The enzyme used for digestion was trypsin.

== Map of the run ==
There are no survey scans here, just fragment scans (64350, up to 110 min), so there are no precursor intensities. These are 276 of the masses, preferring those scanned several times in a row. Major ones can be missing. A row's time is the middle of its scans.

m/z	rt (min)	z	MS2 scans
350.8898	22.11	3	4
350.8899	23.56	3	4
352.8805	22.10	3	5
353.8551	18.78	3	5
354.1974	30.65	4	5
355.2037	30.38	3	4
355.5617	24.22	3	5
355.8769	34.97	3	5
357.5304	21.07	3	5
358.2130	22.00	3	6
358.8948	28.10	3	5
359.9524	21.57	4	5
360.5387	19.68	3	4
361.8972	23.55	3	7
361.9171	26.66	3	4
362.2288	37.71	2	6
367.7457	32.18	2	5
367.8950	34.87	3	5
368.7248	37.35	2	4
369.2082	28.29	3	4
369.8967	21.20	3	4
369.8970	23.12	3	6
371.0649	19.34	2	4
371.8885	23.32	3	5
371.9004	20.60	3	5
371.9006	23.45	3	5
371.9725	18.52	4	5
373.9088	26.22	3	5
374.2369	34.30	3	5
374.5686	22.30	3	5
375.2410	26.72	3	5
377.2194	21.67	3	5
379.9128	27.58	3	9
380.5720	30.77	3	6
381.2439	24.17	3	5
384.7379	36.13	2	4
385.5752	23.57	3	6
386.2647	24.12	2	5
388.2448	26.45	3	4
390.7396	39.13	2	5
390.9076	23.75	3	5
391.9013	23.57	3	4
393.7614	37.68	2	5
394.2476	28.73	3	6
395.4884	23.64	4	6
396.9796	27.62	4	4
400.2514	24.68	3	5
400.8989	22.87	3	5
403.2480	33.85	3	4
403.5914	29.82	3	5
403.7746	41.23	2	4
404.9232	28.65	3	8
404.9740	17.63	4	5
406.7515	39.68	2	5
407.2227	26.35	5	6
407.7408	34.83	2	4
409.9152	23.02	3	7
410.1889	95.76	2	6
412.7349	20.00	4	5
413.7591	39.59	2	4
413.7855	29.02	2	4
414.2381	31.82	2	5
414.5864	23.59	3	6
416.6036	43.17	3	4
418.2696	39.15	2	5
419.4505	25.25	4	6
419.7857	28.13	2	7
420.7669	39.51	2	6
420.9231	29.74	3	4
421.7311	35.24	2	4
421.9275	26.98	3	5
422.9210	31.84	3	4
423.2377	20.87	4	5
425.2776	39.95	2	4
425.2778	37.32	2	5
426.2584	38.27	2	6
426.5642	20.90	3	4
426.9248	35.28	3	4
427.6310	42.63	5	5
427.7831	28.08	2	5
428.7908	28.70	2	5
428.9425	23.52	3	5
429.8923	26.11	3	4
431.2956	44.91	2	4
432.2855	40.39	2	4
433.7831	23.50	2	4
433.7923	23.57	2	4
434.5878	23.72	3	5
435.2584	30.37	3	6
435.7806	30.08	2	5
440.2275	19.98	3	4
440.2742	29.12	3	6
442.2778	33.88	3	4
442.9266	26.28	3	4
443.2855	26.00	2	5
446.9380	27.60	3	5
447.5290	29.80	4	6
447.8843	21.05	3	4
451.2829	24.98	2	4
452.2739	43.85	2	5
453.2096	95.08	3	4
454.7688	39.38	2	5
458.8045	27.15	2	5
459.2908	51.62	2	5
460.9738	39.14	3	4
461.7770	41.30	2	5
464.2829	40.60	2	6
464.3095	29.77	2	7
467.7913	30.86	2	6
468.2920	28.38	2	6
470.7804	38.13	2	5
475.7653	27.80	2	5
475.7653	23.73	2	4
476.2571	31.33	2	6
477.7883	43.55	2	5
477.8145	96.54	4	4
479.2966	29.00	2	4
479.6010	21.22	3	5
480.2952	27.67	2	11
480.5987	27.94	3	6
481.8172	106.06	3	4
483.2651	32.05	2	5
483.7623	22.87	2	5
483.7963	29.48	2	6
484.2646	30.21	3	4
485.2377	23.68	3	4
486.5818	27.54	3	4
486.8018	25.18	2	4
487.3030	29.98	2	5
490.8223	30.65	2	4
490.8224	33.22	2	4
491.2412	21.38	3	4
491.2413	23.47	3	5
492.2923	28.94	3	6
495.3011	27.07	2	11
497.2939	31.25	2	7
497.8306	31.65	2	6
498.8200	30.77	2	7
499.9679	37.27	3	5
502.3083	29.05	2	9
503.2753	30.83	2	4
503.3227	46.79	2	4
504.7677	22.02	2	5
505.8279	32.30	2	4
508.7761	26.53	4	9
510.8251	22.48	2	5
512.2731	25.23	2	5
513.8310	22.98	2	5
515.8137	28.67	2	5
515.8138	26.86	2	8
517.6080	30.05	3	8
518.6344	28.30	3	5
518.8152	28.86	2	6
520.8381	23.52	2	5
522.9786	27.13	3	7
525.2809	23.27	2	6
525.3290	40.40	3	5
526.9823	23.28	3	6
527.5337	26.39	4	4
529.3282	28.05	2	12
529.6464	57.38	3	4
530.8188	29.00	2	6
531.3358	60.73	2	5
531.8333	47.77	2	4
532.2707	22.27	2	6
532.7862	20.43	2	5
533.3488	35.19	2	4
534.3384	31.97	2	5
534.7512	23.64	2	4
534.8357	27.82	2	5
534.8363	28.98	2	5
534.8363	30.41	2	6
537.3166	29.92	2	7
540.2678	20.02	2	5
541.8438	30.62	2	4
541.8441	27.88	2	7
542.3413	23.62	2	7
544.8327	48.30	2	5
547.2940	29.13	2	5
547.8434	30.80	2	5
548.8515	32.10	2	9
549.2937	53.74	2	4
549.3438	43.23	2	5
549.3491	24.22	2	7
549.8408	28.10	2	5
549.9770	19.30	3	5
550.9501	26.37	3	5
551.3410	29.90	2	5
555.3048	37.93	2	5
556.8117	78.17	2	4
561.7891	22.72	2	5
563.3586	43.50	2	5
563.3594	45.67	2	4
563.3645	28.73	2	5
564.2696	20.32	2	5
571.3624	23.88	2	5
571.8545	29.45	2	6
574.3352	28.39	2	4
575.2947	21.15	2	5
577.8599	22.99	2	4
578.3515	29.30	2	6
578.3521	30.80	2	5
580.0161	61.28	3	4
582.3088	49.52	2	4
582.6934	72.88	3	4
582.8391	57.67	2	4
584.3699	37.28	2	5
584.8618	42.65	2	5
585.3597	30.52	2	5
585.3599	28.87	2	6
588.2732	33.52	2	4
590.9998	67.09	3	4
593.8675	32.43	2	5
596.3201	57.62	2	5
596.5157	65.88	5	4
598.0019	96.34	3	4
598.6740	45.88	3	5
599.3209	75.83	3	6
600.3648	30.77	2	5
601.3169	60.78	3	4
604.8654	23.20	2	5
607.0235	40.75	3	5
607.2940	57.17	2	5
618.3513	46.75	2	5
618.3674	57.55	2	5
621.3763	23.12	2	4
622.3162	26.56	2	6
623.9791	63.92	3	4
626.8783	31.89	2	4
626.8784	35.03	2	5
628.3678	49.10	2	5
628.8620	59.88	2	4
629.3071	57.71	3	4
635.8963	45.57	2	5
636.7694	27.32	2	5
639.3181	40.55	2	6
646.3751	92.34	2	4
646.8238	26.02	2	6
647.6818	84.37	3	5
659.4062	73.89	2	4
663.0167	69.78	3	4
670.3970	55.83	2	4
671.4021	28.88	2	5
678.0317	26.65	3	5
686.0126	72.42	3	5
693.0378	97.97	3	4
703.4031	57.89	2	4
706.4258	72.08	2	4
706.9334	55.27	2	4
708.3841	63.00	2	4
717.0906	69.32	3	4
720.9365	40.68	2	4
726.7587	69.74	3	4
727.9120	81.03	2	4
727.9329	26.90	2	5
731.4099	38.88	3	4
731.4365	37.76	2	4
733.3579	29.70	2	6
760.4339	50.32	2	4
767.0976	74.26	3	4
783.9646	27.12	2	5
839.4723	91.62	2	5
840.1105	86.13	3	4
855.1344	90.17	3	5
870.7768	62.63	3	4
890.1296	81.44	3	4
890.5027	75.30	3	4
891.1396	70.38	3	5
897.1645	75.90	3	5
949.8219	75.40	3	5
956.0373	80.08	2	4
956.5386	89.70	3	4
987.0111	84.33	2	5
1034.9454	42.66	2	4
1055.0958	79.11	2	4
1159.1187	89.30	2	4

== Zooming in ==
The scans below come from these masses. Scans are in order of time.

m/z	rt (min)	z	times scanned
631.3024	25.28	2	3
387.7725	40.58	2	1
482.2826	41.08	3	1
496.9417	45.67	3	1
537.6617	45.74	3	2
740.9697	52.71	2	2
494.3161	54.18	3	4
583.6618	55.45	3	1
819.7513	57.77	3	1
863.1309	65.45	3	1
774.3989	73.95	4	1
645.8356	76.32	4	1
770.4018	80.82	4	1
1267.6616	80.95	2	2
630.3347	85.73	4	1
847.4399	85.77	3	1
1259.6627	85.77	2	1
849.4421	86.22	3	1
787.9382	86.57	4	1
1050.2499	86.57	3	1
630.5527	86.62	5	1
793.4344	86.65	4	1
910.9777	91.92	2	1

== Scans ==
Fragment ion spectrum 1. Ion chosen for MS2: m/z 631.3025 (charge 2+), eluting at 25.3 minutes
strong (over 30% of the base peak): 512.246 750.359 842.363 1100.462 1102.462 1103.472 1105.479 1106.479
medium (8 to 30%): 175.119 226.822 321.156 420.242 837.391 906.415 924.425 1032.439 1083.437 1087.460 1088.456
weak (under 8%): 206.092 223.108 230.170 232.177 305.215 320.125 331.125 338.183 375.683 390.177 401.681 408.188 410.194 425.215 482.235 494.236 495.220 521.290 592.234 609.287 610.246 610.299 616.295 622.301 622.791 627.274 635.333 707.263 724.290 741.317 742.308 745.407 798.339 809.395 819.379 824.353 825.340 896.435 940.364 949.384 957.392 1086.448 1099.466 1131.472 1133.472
Possible sequences:
1. (+304.21)-DTNDSSYR [0.99]
Annotated peaks: [(512.25, "y4"), (842.36, "y7"), (750.36, "b4"), (175.12, "y1"), (420.24, "b1"), (924.43, "b6"), (321.16, "y2-NH3"), (837.39, "b5"), (906.42, "b6-H2O"), (622.30, "parent-H2O^2"), (635.33, "b3"), (622.79, "parent-NH3^2"), (724.29, "y6-NH3"), (425.22, "y3"), (338.18, "y2"), (741.32, "y6"), (824.35, "y7-H2O"), (825.34, "y7-NH3"), (627.27, "y5"), (494.24, "y4-H2O"), (408.19, "y3-NH3"), (521.29, "b2"), (495.22, "y4-NH3"), (819.38, "b5-H2O"), (610.25, "y5-NH3"), (305.22, "intact tag"), (331.13, "TND internal"), (809.40, "a5")]

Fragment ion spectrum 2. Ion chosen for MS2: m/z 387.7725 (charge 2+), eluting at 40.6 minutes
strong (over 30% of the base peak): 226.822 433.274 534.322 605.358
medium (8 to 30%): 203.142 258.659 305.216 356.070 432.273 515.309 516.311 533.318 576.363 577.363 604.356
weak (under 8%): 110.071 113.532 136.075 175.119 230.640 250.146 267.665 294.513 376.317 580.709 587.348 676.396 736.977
Possible sequences: not identified

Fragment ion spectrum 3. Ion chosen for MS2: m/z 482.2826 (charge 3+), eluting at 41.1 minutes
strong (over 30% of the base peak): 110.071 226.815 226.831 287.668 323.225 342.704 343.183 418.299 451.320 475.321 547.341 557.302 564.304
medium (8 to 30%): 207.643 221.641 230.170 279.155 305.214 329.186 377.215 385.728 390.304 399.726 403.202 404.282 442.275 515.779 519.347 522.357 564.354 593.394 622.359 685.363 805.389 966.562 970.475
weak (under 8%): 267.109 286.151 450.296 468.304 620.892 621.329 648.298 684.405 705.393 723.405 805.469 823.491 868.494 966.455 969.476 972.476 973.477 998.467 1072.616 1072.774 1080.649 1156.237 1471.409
Possible sequences:
1. (+304.21)-VAM(+15.99)TEAAK(+304.21) [0.99]
Annotated peaks: [(475.32, "b2"), (451.32, "y1"), (593.39, "y3"), (522.36, "y2"), (404.28, "b1"), (305.21, "intact tag"), (622.36, "b3"), (723.41, "b4"), (805.47, "y5-H2O"), (823.49, "y5"), (705.39, "b4-H2O")]

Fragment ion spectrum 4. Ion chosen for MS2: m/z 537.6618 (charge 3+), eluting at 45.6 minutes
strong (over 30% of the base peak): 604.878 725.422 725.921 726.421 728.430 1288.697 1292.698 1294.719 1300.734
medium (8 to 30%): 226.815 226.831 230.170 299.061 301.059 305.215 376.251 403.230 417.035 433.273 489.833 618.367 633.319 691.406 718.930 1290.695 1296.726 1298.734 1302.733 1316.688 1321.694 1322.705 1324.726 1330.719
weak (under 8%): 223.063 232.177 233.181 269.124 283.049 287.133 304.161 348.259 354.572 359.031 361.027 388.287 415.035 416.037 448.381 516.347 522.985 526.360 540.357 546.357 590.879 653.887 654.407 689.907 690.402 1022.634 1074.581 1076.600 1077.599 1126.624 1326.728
Possible sequences:
1. (+304.21)-AGLK(+304.21)TEVER [0.99]
Annotated peaks: [(604.88, "b6^2"), (489.83, "b4^2"), (718.93, "b8^2"), (403.23, "y3"), (376.25, "b1"), (618.37, "y8^2"), (305.22, "intact tag"), (633.32, "y5"), (433.27, "b2"), (654.41, "b7^2"), (546.36, "b3"), (540.36, "b5^2"), (304.16, "y2"), (287.13, "y2-NH3"), (348.26, "a1")]

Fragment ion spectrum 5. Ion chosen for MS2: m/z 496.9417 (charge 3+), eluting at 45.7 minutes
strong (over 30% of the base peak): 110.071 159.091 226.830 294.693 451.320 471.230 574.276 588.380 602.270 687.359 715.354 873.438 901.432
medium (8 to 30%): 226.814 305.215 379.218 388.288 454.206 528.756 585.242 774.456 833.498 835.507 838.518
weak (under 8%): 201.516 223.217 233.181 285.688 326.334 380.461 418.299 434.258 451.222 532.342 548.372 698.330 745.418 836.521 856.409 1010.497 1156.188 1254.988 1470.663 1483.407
Possible sequences:
1. RAENMLWHK(+304.21) [0.98]
Annotated peaks: [(451.32, "y1"), (715.35, "b6"), (873.44, "a7"), (602.27, "b5"), (687.36, "a6"), (110.07, "immonium H"), (471.23, "b4"), (588.38, "y2"), (159.09, "immonium W"), (294.69, "y2^2"), (574.28, "a5"), (901.43, "b7"), (305.22, "intact tag"), (774.46, "y3"), (379.22, "y3-NH3^2"), (585.24, "b5-NH3"), (454.21, "b4-NH3"), (698.33, "b6-NH3"), (451.22, "b7^2")]

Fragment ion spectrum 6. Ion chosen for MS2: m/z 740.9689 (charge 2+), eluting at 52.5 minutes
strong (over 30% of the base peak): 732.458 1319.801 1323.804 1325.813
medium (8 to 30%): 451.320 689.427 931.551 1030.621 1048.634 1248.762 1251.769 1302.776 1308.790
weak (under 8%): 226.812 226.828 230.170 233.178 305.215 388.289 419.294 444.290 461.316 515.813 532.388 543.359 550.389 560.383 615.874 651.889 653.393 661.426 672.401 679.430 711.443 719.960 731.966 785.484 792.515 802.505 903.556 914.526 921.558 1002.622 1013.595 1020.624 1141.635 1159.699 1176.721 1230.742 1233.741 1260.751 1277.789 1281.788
Possible sequences:
1. (+304.21)-RVEIEVK(+304.21) [0.99]
Annotated peaks: [(732.46, "parent-NH3^2"), (931.55, "b5"), (451.32, "y1"), (689.43, "b3"), (1030.62, "b6"), (461.32, "b1"), (550.39, "y2"), (792.52, "y4"), (1020.62, "y6"), (914.53, "b5-NH3"), (731.97, "parent-H2O^2"), (903.56, "a5"), (672.40, "b3-NH3"), (305.22, "intact tag"), (785.48, "b4-NH3"), (1013.60, "b6-NH3"), (679.43, "y3"), (1002.62, "y6-H2O"), (661.43, "a3"), (802.51, "b4"), (921.56, "y5"), (532.39, "a2"), (560.38, "b2"), (515.81, "b6^2"), (543.36, "b2-NH3")]

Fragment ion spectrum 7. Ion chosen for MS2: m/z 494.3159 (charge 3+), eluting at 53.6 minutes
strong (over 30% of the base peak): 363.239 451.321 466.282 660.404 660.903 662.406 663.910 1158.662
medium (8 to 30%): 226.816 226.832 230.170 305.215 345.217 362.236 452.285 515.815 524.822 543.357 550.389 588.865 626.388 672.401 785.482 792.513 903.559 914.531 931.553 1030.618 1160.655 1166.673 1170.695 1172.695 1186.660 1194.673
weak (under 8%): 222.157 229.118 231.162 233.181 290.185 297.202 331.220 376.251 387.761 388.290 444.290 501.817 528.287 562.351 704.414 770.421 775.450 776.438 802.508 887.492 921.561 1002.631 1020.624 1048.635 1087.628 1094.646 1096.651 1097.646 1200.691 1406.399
The same neutral mass as scan 6, in a different charge state. Recurring here: scan 6's b5, b6, b6^2, y1, y2, y4, y5 and y6.
Possible sequences:
1. (+304.21)-RVEIEVK(+304.21) [0.99]
Annotated peaks: [(466.28, "b5^2"), (662.41, "y3-NH3"), (451.32, "y1"), (931.55, "b5"), (672.40, "b3-NH3"), (345.22, "b3^2"), (550.39, "y2"), (914.53, "b5-NH3"), (785.48, "b4-NH3"), (543.36, "b2-NH3"), (452.29, "y5-H2O^2"), (903.56, "y5-H2O"), (305.22, "intact tag"), (515.82, "b6^2"), (1030.62, "b6"), (792.51, "y4"), (1002.63, "y6-H2O"), (331.22, "y3-H2O^2"), (1020.62, "y6"), (501.82, "y6-H2O^2"), (921.56, "y5"), (231.16, "b1^2"), (387.76, "y4-H2O^2"), (802.51, "b4")]

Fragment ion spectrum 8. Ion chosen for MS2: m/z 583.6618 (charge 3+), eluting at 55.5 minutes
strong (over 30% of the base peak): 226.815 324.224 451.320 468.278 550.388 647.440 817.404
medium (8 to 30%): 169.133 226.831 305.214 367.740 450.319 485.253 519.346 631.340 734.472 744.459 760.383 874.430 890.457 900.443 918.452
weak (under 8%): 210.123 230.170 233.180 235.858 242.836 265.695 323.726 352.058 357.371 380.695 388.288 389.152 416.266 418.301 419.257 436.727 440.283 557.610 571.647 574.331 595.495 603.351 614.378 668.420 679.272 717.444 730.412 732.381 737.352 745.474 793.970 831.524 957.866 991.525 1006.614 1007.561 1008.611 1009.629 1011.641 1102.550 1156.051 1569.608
Possible sequences:
1. (+304.21)-YYQ(+0.98)GTPSPVK(+304.21) [0.99]
Annotated peaks: [(451.32, "y1"), (647.44, "y3"), (324.22, "y3^2"), (550.39, "y2"), (468.28, "b1"), (817.40, "b4"), (918.45, "b5"), (760.38, "b3"), (631.34, "b2"), (890.46, "a5"), (305.21, "intact tag"), (734.47, "y4"), (900.44, "b5-H2O"), (367.74, "y4^2"), (603.35, "a2"), (440.28, "a1"), (831.52, "y5"), (717.44, "y4-NH3"), (416.27, "y5^2"), (732.38, "a3")]

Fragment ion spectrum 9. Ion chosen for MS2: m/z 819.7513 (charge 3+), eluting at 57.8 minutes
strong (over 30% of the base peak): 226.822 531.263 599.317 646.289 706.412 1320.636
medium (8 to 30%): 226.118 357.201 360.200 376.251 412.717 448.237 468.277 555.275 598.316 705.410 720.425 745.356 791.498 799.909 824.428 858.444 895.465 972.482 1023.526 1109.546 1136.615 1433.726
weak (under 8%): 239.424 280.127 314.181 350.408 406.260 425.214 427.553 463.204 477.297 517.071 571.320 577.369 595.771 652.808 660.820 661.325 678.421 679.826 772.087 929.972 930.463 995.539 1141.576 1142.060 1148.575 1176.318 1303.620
Possible sequences:
1. (+304.21)-YMPQAQLPNHNIVN(+0.98)GNGAGR via the M+1 peak [0.80]
Annotated peaks: [(599.32, "b2"), (531.26, "y6"), (1320.64, "y13"), (646.29, "y7"), (972.48, "y10"), (1023.53, "b6"), (468.28, "b1"), (745.36, "y8"), (895.47, "b5"), (824.43, "b4"), (1136.62, "b7"), (360.20, "y4"), (858.44, "y9"), (555.28, "y11^2"), (226.12, "PQ internal"), (799.91, "b11^2"), (1109.55, "y11"), (1433.73, "y14"), (661.33, "y13^2 iso1"), (660.82, "y13^2"), (1303.62, "y13-NH3"), (1141.58, "b19^2"), (425.21, "PQAQ internal"), (571.32, "a2"), (463.20, "PNHN internal")]

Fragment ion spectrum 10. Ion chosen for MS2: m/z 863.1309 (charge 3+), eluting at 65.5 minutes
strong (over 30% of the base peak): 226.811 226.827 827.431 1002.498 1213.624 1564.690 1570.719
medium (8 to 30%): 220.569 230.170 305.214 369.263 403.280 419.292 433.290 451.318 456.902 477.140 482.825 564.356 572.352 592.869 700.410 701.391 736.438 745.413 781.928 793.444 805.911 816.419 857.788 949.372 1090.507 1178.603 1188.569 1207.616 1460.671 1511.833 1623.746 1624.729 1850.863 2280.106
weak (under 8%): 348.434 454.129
Possible sequences:
1. (+304.21)-K(+304.21)QVYGTNADWDENGILR [0.99]
Annotated peaks: [(1002.50, "y8"), (433.29, "b2^2"), (793.44, "b9^2"), (701.39, "y6"), (1460.67, "y13"), (816.42, "y7"), (1623.75, "y14"), (564.36, "b4^2"), (482.83, "b3^2"), (305.21, "intact tag"), (700.41, "b7^2"), (369.26, "b1^2"), (572.35, "y5"), (1850.86, "y16"), (1188.57, "y10"), (592.87, "b5^2")]

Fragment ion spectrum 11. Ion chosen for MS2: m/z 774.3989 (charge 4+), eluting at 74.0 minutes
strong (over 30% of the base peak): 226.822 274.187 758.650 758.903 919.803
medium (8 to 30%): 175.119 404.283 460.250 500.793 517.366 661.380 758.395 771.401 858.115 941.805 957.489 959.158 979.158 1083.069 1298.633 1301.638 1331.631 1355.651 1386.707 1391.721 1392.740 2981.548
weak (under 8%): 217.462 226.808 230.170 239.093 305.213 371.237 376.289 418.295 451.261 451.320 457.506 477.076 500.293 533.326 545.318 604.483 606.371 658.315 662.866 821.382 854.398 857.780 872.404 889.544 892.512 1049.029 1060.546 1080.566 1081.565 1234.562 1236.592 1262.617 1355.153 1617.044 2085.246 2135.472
Possible sequences:
1. (+304.21)-VLPYDRFETDK(+304.21)WDVM(+15.99)DADVR [0.90]
Annotated peaks: [(274.19, "y2"), (758.65, "parent-CH4SO^4 iso1"), (758.90, "parent-CH4SO^4 iso2"), (758.40, "parent-CH4SO^4"), (460.25, "y4"), (517.37, "b2"), (175.12, "y1"), (404.28, "b1"), (872.40, "y8-CH4SO"), (305.21, "intact tag"), (376.29, "a1"), (662.87, "b8^2"), (892.51, "b5"), (821.38, "y7"), (658.32, "y6-CH4SO")]

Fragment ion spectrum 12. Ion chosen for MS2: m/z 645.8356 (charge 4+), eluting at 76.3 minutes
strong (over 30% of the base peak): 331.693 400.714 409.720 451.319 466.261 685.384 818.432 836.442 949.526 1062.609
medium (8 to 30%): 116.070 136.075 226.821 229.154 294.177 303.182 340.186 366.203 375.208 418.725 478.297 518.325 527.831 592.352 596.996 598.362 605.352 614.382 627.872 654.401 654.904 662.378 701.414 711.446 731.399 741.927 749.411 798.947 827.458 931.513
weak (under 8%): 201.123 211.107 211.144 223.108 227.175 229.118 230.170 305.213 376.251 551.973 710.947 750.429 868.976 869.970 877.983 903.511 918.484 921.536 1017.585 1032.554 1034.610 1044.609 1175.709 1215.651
Possible sequences: no confident match
Some peaks fit a peptide that may have been co-isolated: (+304.21)-ATQGSSLLIP/2 at m/z 645.88, with y1 116.07, y2 229.15, b4 662.38, b5 749.41, b6 836.44, b7 949.53, b8 1062.61

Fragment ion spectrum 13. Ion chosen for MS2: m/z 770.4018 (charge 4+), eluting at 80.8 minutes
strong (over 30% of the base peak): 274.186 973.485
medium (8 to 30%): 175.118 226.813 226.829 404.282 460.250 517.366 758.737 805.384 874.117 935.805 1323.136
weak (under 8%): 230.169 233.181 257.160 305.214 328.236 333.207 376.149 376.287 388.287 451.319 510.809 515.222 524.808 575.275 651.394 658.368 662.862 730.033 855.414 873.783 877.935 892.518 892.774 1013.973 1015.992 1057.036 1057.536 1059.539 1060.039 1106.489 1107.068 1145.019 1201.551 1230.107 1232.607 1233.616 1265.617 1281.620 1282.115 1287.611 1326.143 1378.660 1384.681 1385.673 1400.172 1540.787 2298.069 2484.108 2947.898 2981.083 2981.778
Relative to scan 11, this peptide measures about 15.99 Da lighter. The peaks in common include that scan's b1, b2, b8^2, y1, y2 and y4. Moved by the same mass: that scan's y7 to 805.38.
Possible sequences:
1. (+304.21)-VLPYDRFETDK(+304.21)WDVMDADVR [0.99]
Annotated peaks: [(274.19, "y2"), (935.81, "b18^3"), (758.74, "b13^3"), (460.25, "y4"), (517.37, "b2"), (805.38, "y7"), (404.28, "b1"), (874.12, "b16^3 iso1"), (175.12, "y1"), (873.78, "b16^3"), (257.16, "y2-NH3"), (877.94, "y12^2"), (658.37, "b11^3"), (305.21, "intact tag"), (1015.99, "y14^2"), (524.81, "b6^2"), (1282.12, "y18^2 iso1"), (1106.49, "y9"), (662.86, "b8^2"), (376.29, "a1"), (1281.62, "y18^2"), (575.28, "y5"), (1540.79, "b10"), (376.15, "PYD internal")]

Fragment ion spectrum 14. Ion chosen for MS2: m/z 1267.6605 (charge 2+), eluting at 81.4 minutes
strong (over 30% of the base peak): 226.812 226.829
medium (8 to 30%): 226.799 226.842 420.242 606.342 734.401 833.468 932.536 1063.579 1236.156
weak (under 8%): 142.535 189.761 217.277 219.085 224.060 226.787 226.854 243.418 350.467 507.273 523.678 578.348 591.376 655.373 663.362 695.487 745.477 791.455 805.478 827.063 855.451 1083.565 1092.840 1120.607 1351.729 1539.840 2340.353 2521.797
Possible sequences:
1. (+304.21)-DSVGAVVMGPYADLAEGM(+15.99)K(+304.21) [0.99]
Annotated peaks: [(833.47, "b6"), (932.54, "b7"), (734.40, "b5"), (420.24, "b1"), (606.34, "b3"), (1063.58, "b8"), (591.38, "y3-CH4SO"), (507.27, "b2"), (1120.61, "b9"), (1083.57, "y7"), (655.37, "y3"), (663.36, "b4"), (578.35, "a3"), (805.48, "a6"), (855.45, "y5"), (791.46, "y5-CH4SO")]

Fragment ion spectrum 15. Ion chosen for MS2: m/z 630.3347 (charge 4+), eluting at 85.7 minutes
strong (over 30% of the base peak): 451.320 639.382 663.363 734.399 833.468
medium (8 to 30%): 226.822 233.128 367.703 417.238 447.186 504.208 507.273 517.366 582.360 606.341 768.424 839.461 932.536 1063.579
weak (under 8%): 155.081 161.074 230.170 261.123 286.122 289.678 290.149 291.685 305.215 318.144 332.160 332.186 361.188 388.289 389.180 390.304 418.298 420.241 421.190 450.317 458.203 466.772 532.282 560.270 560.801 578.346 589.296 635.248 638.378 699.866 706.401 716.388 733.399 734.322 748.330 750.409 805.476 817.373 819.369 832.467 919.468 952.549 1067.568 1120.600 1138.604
Compared with scan 14, the neutral mass is about 16.00 Da lighter. The peaks in common include scan 14's b2, b3, b4, b5, b6, b7, b8 and b9. Moved by the same mass: scan 14's y3 to 639.38, y5 to 839.46, y7 to 1067.57.
Possible sequences:
1. (+304.21)-DSVGAVVMGPYADLAEGMK(+304.21) [0.99]
Annotated peaks: [(734.40, "b5"), (833.47, "b6"), (451.32, "y1"), (639.38, "y3"), (663.36, "b4"), (768.42, "y4"), (932.54, "b7"), (447.19, "PYAD internal"), (839.46, "y5"), (582.36, "y2"), (606.34, "b3"), (1063.58, "b8"), (507.27, "b2"), (233.13, "PY-CO internal"), (1120.60, "b9"), (1067.57, "y7"), (706.40, "a5"), (805.48, "a6"), (332.16, "PYA internal"), (261.12, "PY internal"), (952.55, "y6"), (318.14, "GPY internal"), (750.41, "y4-H2O"), (420.24, "b1"), (155.08, "GP internal"), (1138.60, "y8"), (389.18, "GPYA internal"), (699.87, "y10^2"), (291.69, "y2^2"), (305.22, "intact tag"), (560.27, "PYADL internal"), (578.35, "a3"), (286.12, "MGP internal"), (560.80, "y8-H2O^2"), (716.39, "b5-H2O")]

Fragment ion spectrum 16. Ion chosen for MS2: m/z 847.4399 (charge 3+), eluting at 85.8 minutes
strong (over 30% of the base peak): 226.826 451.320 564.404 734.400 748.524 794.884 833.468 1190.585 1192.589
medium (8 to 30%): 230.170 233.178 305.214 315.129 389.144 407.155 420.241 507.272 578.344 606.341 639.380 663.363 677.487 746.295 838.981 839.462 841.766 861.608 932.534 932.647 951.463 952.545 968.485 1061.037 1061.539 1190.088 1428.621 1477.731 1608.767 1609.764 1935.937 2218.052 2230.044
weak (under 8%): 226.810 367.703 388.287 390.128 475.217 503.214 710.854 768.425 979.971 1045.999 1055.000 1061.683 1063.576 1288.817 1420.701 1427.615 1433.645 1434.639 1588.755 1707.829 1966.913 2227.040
Against scan 15, the neutral mass is about 21.99 Da heavier. Recurring here: that scan's b6, b7, b8, y1, y3, y4, y5 and y6. Shifted by that mass, divided by the ion's charge: that scan's y10^2 to 710.85.
Possible sequences:
1. (+304.21)-DSVGAVVMGPYADLAEGMK(+304.21) with a sodium ion in place of a proton (+21.982 Da) (unlocalised) [0.90]
Annotated peaks: [(451.32, "y1"), (734.40, "b5"), (833.47, "b6"), (420.24, "b1"), (639.38, "y3"), (932.53, "b7"), (606.34, "b3"), (1477.73, "y11"), (663.36, "b4"), (507.27, "b2"), (1609.76, "y12 iso1"), (305.21, "intact tag"), (841.77, "parent-NH3^3"), (839.46, "y5"), (1608.77, "y12"), (952.55, "y6"), (1061.04, "y18^2"), (578.34, "a3"), (1063.58, "b8"), (1707.83, "y13"), (768.43, "y4"), (710.85, "y10^2"), (1420.70, "y10"), (1588.76, "b13")]

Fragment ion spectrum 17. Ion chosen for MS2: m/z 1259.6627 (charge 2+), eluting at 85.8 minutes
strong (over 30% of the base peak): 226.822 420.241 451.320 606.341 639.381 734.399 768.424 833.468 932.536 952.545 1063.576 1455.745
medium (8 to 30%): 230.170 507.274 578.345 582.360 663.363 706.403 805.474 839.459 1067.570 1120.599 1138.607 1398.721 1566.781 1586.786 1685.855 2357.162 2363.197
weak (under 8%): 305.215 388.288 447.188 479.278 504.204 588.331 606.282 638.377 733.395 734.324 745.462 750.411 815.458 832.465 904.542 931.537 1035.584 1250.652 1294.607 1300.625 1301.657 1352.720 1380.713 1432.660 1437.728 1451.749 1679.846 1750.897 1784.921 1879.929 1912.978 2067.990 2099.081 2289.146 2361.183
The same neutral mass as scan 15, in a different charge state and at about the same time. Recurring here: that scan's y1, y2, y3, y4, y5, y6, y7 and y8.
Possible sequences:
1. (+304.21)-DSVGAVVMGPYADLAEGMK(+304.21) [0.99]
Annotated peaks: [(833.47, "b6"), (932.54, "b7"), (734.40, "b5"), (639.38, "y3"), (1063.58, "b8"), (1455.75, "y11"), (451.32, "y1"), (420.24, "b1"), (606.34, "b3"), (768.42, "y4"), (952.55, "y6"), (839.46, "y5"), (1586.79, "y12"), (663.36, "b4"), (1120.60, "b9"), (507.27, "b2"), (1398.72, "y10"), (1067.57, "y7"), (1685.86, "y13"), (1138.61, "y8"), (578.35, "a3"), (706.40, "a5"), (1566.78, "b13"), (805.47, "a6"), (582.36, "y2"), (1380.71, "b11"), (305.22, "intact tag"), (1912.98, "y16"), (1679.85, "b14"), (1784.92, "y14"), (904.54, "a7"), (750.41, "y4-H2O"), (1750.90, "b15"), (588.33, "b3-H2O"), (479.28, "a2"), (2099.08, "y18"), (1250.65, "parent-H2O^2"), (1879.93, "b16"), (1035.58, "a8"), (815.46, "b6-H2O"), (1451.75, "b12"), (447.19, "PYAD internal"), (1352.72, "a11"), (2067.99, "b18"), (1437.73, "y11-H2O")]

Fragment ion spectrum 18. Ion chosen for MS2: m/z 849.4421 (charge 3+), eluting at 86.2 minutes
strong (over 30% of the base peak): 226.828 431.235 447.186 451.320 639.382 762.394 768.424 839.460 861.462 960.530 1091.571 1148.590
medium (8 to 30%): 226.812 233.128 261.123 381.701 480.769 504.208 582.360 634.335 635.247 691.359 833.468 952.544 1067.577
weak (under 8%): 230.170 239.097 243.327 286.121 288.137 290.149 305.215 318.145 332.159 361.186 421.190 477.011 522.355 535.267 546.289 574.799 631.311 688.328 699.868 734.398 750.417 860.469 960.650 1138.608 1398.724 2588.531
Against scan 17, this peptide measures about 27.99 Da heavier. The peaks in common include that scan's y2, y3, y4, y5, y6, y7, y8 and y10. Shifted by that mass: scan 17's b2 to 535.27, b3 to 634.34, b4 to 691.36, b5 to 762.39, b6 to 861.46.
Possible sequences:
1. (+304.21)-DS(+27.99)VGAVVMGPYADLAEGMK(+304.21) [0.90]
Annotated peaks: [(861.46, "b6"), (762.39, "b5"), (960.53, "b7"), (639.38, "y3"), (451.32, "y1"), (1091.57, "b8"), (768.42, "y4"), (839.46, "y5"), (447.19, "PYAD internal"), (1148.59, "b9"), (691.36, "b4"), (582.36, "y2"), (1067.58, "y7"), (233.13, "PY-CO internal"), (952.54, "y6"), (261.12, "PY internal"), (833.47, "a6"), (634.34, "b3"), (318.15, "GPY internal"), (750.42, "y4-H2O"), (734.40, "a5"), (332.16, "PYA internal"), (305.22, "intact tag"), (1398.72, "y10"), (1138.61, "y8"), (699.87, "y10^2"), (631.31, "PYADLA internal"), (286.12, "MGP internal"), (288.14, "VMG internal"), (535.27, "b2")]

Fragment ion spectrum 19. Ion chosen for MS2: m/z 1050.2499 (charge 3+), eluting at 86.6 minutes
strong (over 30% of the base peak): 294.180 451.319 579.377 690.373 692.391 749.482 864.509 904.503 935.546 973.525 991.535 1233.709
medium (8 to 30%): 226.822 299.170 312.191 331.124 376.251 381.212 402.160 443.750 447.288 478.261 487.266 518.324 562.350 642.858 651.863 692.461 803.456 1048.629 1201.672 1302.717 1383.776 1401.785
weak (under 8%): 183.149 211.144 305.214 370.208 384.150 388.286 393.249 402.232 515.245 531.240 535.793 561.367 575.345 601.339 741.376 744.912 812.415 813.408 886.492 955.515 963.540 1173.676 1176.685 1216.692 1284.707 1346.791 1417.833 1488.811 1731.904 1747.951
Possible sequences:
1. (+304.21)-AAAGDLTSPITVSGADAIGQLADGIQK(+304.21) [0.99]
Annotated peaks: [(991.54, "b8"), (579.38, "y2"), (904.50, "b7"), (749.48, "y4"), (451.32, "y1"), (935.55, "y6"), (294.18, "PIT-H2O internal"), (1233.71, "y9"), (973.53, "b8-H2O"), (690.37, "b5"), (864.51, "y5"), (1201.67, "b10"), (803.46, "b6"), (1048.63, "y7"), (562.35, "y2-NH3"), (1302.72, "b11"), (312.19, "PIT internal"), (376.25, "b1"), (447.29, "b2"), (518.32, "b3"), (1383.78, "b12-H2O"), (1401.79, "b12"), (299.17, "IGQ internal"), (331.12, "SGAD internal"), (692.46, "y3"), (1346.79, "y10"), (1284.71, "b11-H2O"), (886.49, "b7-H2O"), (1176.69, "y8"), (183.15, "PI-CO internal"), (305.21, "intact tag"), (211.14, "PI internal"), (561.37, "y2-H2O"), (575.35, "b4"), (963.54, "a8"), (1173.68, "a10"), (1417.83, "y11"), (1731.90, "b16"), (1488.81, "b13"), (1747.95, "y15"), (370.21, "AIGQ internal"), (1216.69, "y9-NH3")]

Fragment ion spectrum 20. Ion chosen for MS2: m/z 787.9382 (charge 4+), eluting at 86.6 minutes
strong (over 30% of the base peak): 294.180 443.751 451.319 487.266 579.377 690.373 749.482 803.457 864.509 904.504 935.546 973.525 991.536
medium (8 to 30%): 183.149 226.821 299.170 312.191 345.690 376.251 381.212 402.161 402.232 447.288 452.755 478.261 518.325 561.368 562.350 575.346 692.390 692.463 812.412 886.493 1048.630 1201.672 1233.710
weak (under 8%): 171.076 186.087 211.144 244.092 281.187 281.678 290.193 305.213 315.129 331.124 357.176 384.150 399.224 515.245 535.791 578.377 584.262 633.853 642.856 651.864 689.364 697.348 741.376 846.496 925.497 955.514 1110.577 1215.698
Same neutral mass as scan 19, at another charge and at about the same time. Recurring here: scan 19's y1, y2, y3, y4, y5, y6, y7 and y9.
Possible sequences:
1. (+304.21)-AAAGDLTSPITVSGADAIGQLADGIQK(+304.21) [0.99]
Annotated peaks: [(579.38, "y2"), (690.37, "b5"), (991.54, "b8"), (451.32, "y1"), (749.48, "y4"), (973.53, "b8-H2O"), (904.50, "b7"), (294.18, "PIT-H2O internal"), (803.46, "b6"), (864.51, "y5"), (935.55, "y6"), (562.35, "y2-NH3"), (1233.71, "y9"), (447.29, "b2"), (518.33, "b3"), (312.19, "PIT internal"), (1048.63, "y7"), (376.25, "b1"), (183.15, "PI-CO internal"), (575.35, "b4"), (886.49, "b7-H2O"), (692.46, "y3"), (1201.67, "b10"), (299.17, "IGQ internal"), (561.37, "y2-H2O"), (315.13, "AAGD internal"), (244.09, "AGD internal"), (281.68, "y2-NH3^2"), (331.12, "SGAD internal"), (211.14, "PI internal"), (186.09, "GQ internal"), (305.21, "intact tag"), (357.18, "AGDL internal"), (846.50, "y5-H2O"), (399.22, "LTSP internal"), (290.19, "y2^2"), (1215.70, "y9-H2O")]

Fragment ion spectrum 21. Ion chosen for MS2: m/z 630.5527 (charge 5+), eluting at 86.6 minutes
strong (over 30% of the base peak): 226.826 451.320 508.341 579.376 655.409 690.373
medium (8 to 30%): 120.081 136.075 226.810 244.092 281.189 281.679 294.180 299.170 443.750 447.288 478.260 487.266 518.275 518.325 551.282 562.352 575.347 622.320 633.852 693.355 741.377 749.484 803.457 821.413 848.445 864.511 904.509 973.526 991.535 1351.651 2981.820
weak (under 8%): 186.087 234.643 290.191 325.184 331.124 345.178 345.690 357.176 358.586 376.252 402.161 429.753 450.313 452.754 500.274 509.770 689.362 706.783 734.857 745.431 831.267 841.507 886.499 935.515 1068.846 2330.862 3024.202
Same neutral mass as scan 19, at another charge and at about the same time. Shared peaks include that scan's b5, b6, b7, b8, y1, y2, y4 and y5.
Possible sequences:
1. (+304.21)-AAAGDLTSPITVSGADAIGQLADGIQK(+304.21) [0.90]
Annotated peaks: [(690.37, "b5"), (451.32, "y1"), (579.38, "y2"), (562.35, "y2-NH3"), (991.54, "b8"), (864.51, "y5"), (447.29, "b2"), (803.46, "b6"), (973.53, "b8-H2O"), (518.33, "b3"), (749.48, "y4"), (281.68, "y2-NH3^2"), (299.17, "IGQ internal"), (904.51, "b7"), (244.09, "AGD internal"), (575.35, "b4"), (376.25, "b1"), (886.50, "b7-H2O"), (331.12, "SGAD internal"), (357.18, "AGDL internal"), (290.19, "y2^2"), (345.18, "TVSG internal")]
Likely co-fragmented peptide: (+304.21)-MDAAQLTEEGYYSVFGK(+304.21)/4 at m/z 630.08, with y2 508.34, b2 551.28, b3 622.32, y3 655.41, b4 693.36, b5 821.41, y5 841.51

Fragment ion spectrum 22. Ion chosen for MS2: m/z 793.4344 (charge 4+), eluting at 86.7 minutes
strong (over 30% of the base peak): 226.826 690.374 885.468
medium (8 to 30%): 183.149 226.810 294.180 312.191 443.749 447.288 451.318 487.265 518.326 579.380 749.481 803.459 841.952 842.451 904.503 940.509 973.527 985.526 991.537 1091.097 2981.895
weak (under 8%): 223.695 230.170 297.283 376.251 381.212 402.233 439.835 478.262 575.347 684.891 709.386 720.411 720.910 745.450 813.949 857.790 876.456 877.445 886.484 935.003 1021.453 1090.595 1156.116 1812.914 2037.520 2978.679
Compared with scan 19, the neutral mass is about 21.98 Da heavier. The peaks in common include that scan's b4, b5, b6, b7, b8, y1, y2 and y4. Shifted by that mass: that scan's y5 to 886.48.
Possible sequences:
1. (+304.21)-AAAGDLTSPITVSGADAIGQLADGIQK(+304.21), carrying a sodium ion in place of a proton (+21.982 Da) at an undetermined site [0.90]
Annotated peaks: [(690.37, "b5"), (885.47, "y15^2"), (991.54, "b8"), (451.32, "y1"), (842.45, "y14^2 iso1"), (579.38, "y2"), (841.95, "y14^2"), (803.46, "b6"), (985.53, "y17^2"), (749.48, "y4"), (904.50, "b7"), (973.53, "b8-H2O"), (294.18, "PIT-H2O internal"), (940.51, "y6-NH3"), (1091.10, "y19^2 iso1"), (312.19, "PIT internal"), (518.33, "b3"), (447.29, "b2"), (443.75, "y5^2"), (935.00, "y16^2"), (720.91, "y11^2 iso1"), (1090.60, "y19^2"), (720.41, "y11^2"), (376.25, "b1"), (684.89, "y10^2"), (886.48, "y5"), (876.46, "y15-H2O^2"), (575.35, "b4")]

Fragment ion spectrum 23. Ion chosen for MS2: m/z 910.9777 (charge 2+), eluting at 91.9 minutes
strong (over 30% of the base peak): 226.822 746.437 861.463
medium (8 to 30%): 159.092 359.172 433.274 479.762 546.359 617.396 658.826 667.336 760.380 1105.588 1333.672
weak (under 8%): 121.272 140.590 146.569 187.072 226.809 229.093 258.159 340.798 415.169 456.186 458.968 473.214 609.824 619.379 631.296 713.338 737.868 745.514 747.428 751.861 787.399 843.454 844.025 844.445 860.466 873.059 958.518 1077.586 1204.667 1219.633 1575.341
Possible sequences:
1. (+304.21)-QLAEDPFNNWVAL [0.99]
Annotated peaks: [(861.46, "b5"), (746.44, "b4"), (159.09, "immonium W"), (1333.67, "b9"), (1105.59, "b7"), (617.40, "b3"), (546.36, "b2"), (433.27, "b1"), (359.17, "PFN internal"), (473.21, "PFNN internal"), (1219.63, "b8"), (958.52, "b6"), (229.09, "NN internal"), (1077.59, "a7"), (844.45, "b5-NH3"), (843.45, "b5-H2O")]

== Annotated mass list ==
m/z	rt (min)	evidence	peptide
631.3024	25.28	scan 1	(+304.21)-DTNDSSYR
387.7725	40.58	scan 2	unknown
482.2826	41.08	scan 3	(+304.21)-VAM(+15.99)TEAAK(+304.21)
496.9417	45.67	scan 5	RAENMLWHK(+304.21)
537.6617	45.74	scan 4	(+304.21)-AGLK(+304.21)TEVER
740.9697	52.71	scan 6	(+304.21)-RVEIEVK(+304.21)
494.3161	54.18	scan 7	(+304.21)-RVEIEVK(+304.21)
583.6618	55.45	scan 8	(+304.21)-YYQ(+0.98)GTPSPVK(+304.21)
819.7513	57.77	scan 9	(+304.21)-YMPQAQLPNHNIVN(+0.98)GNGAGR via the M+1 peak (uncertain)
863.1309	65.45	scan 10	(+304.21)-K(+304.21)QVYGTNADWDENGILR
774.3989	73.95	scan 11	(+304.21)-VLPYDRFETDK(+304.21)WDVM(+15.99)DADVR
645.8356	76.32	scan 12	unknown
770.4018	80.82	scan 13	(+304.21)-VLPYDRFETDK(+304.21)WDVMDADVR
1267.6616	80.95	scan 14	(+304.21)-DSVGAVVMGPYADLAEGM(+15.99)K(+304.21)
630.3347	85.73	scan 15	(+304.21)-DSVGAVVMGPYADLAEGMK(+304.21)
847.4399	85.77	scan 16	(+304.21)-DSVGAVVMGPYADLAEGMK(+304.21) with a sodium ion in place of a proton (+21.982 Da); the site is not settled
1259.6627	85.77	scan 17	(+304.21)-DSVGAVVMGPYADLAEGMK(+304.21)
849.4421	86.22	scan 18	(+304.21)-DS(+27.99)VGAVVMGPYADLAEGMK(+304.21)
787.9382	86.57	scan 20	(+304.21)-AAAGDLTSPITVSGADAIGQLADGIQK(+304.21)
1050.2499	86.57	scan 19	(+304.21)-AAAGDLTSPITVSGADAIGQLADGIQK(+304.21)
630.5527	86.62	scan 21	(+304.21)-AAAGDLTSPITVSGADAIGQLADGIQK(+304.21)
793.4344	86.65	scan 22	(+304.21)-AAAGDLTSPITVSGADAIGQLADGIQK(+304.21) plus a sodium ion in place of a proton (+21.982 Da), site not determined
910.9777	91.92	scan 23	(+304.21)-QLAEDPFNNWVAL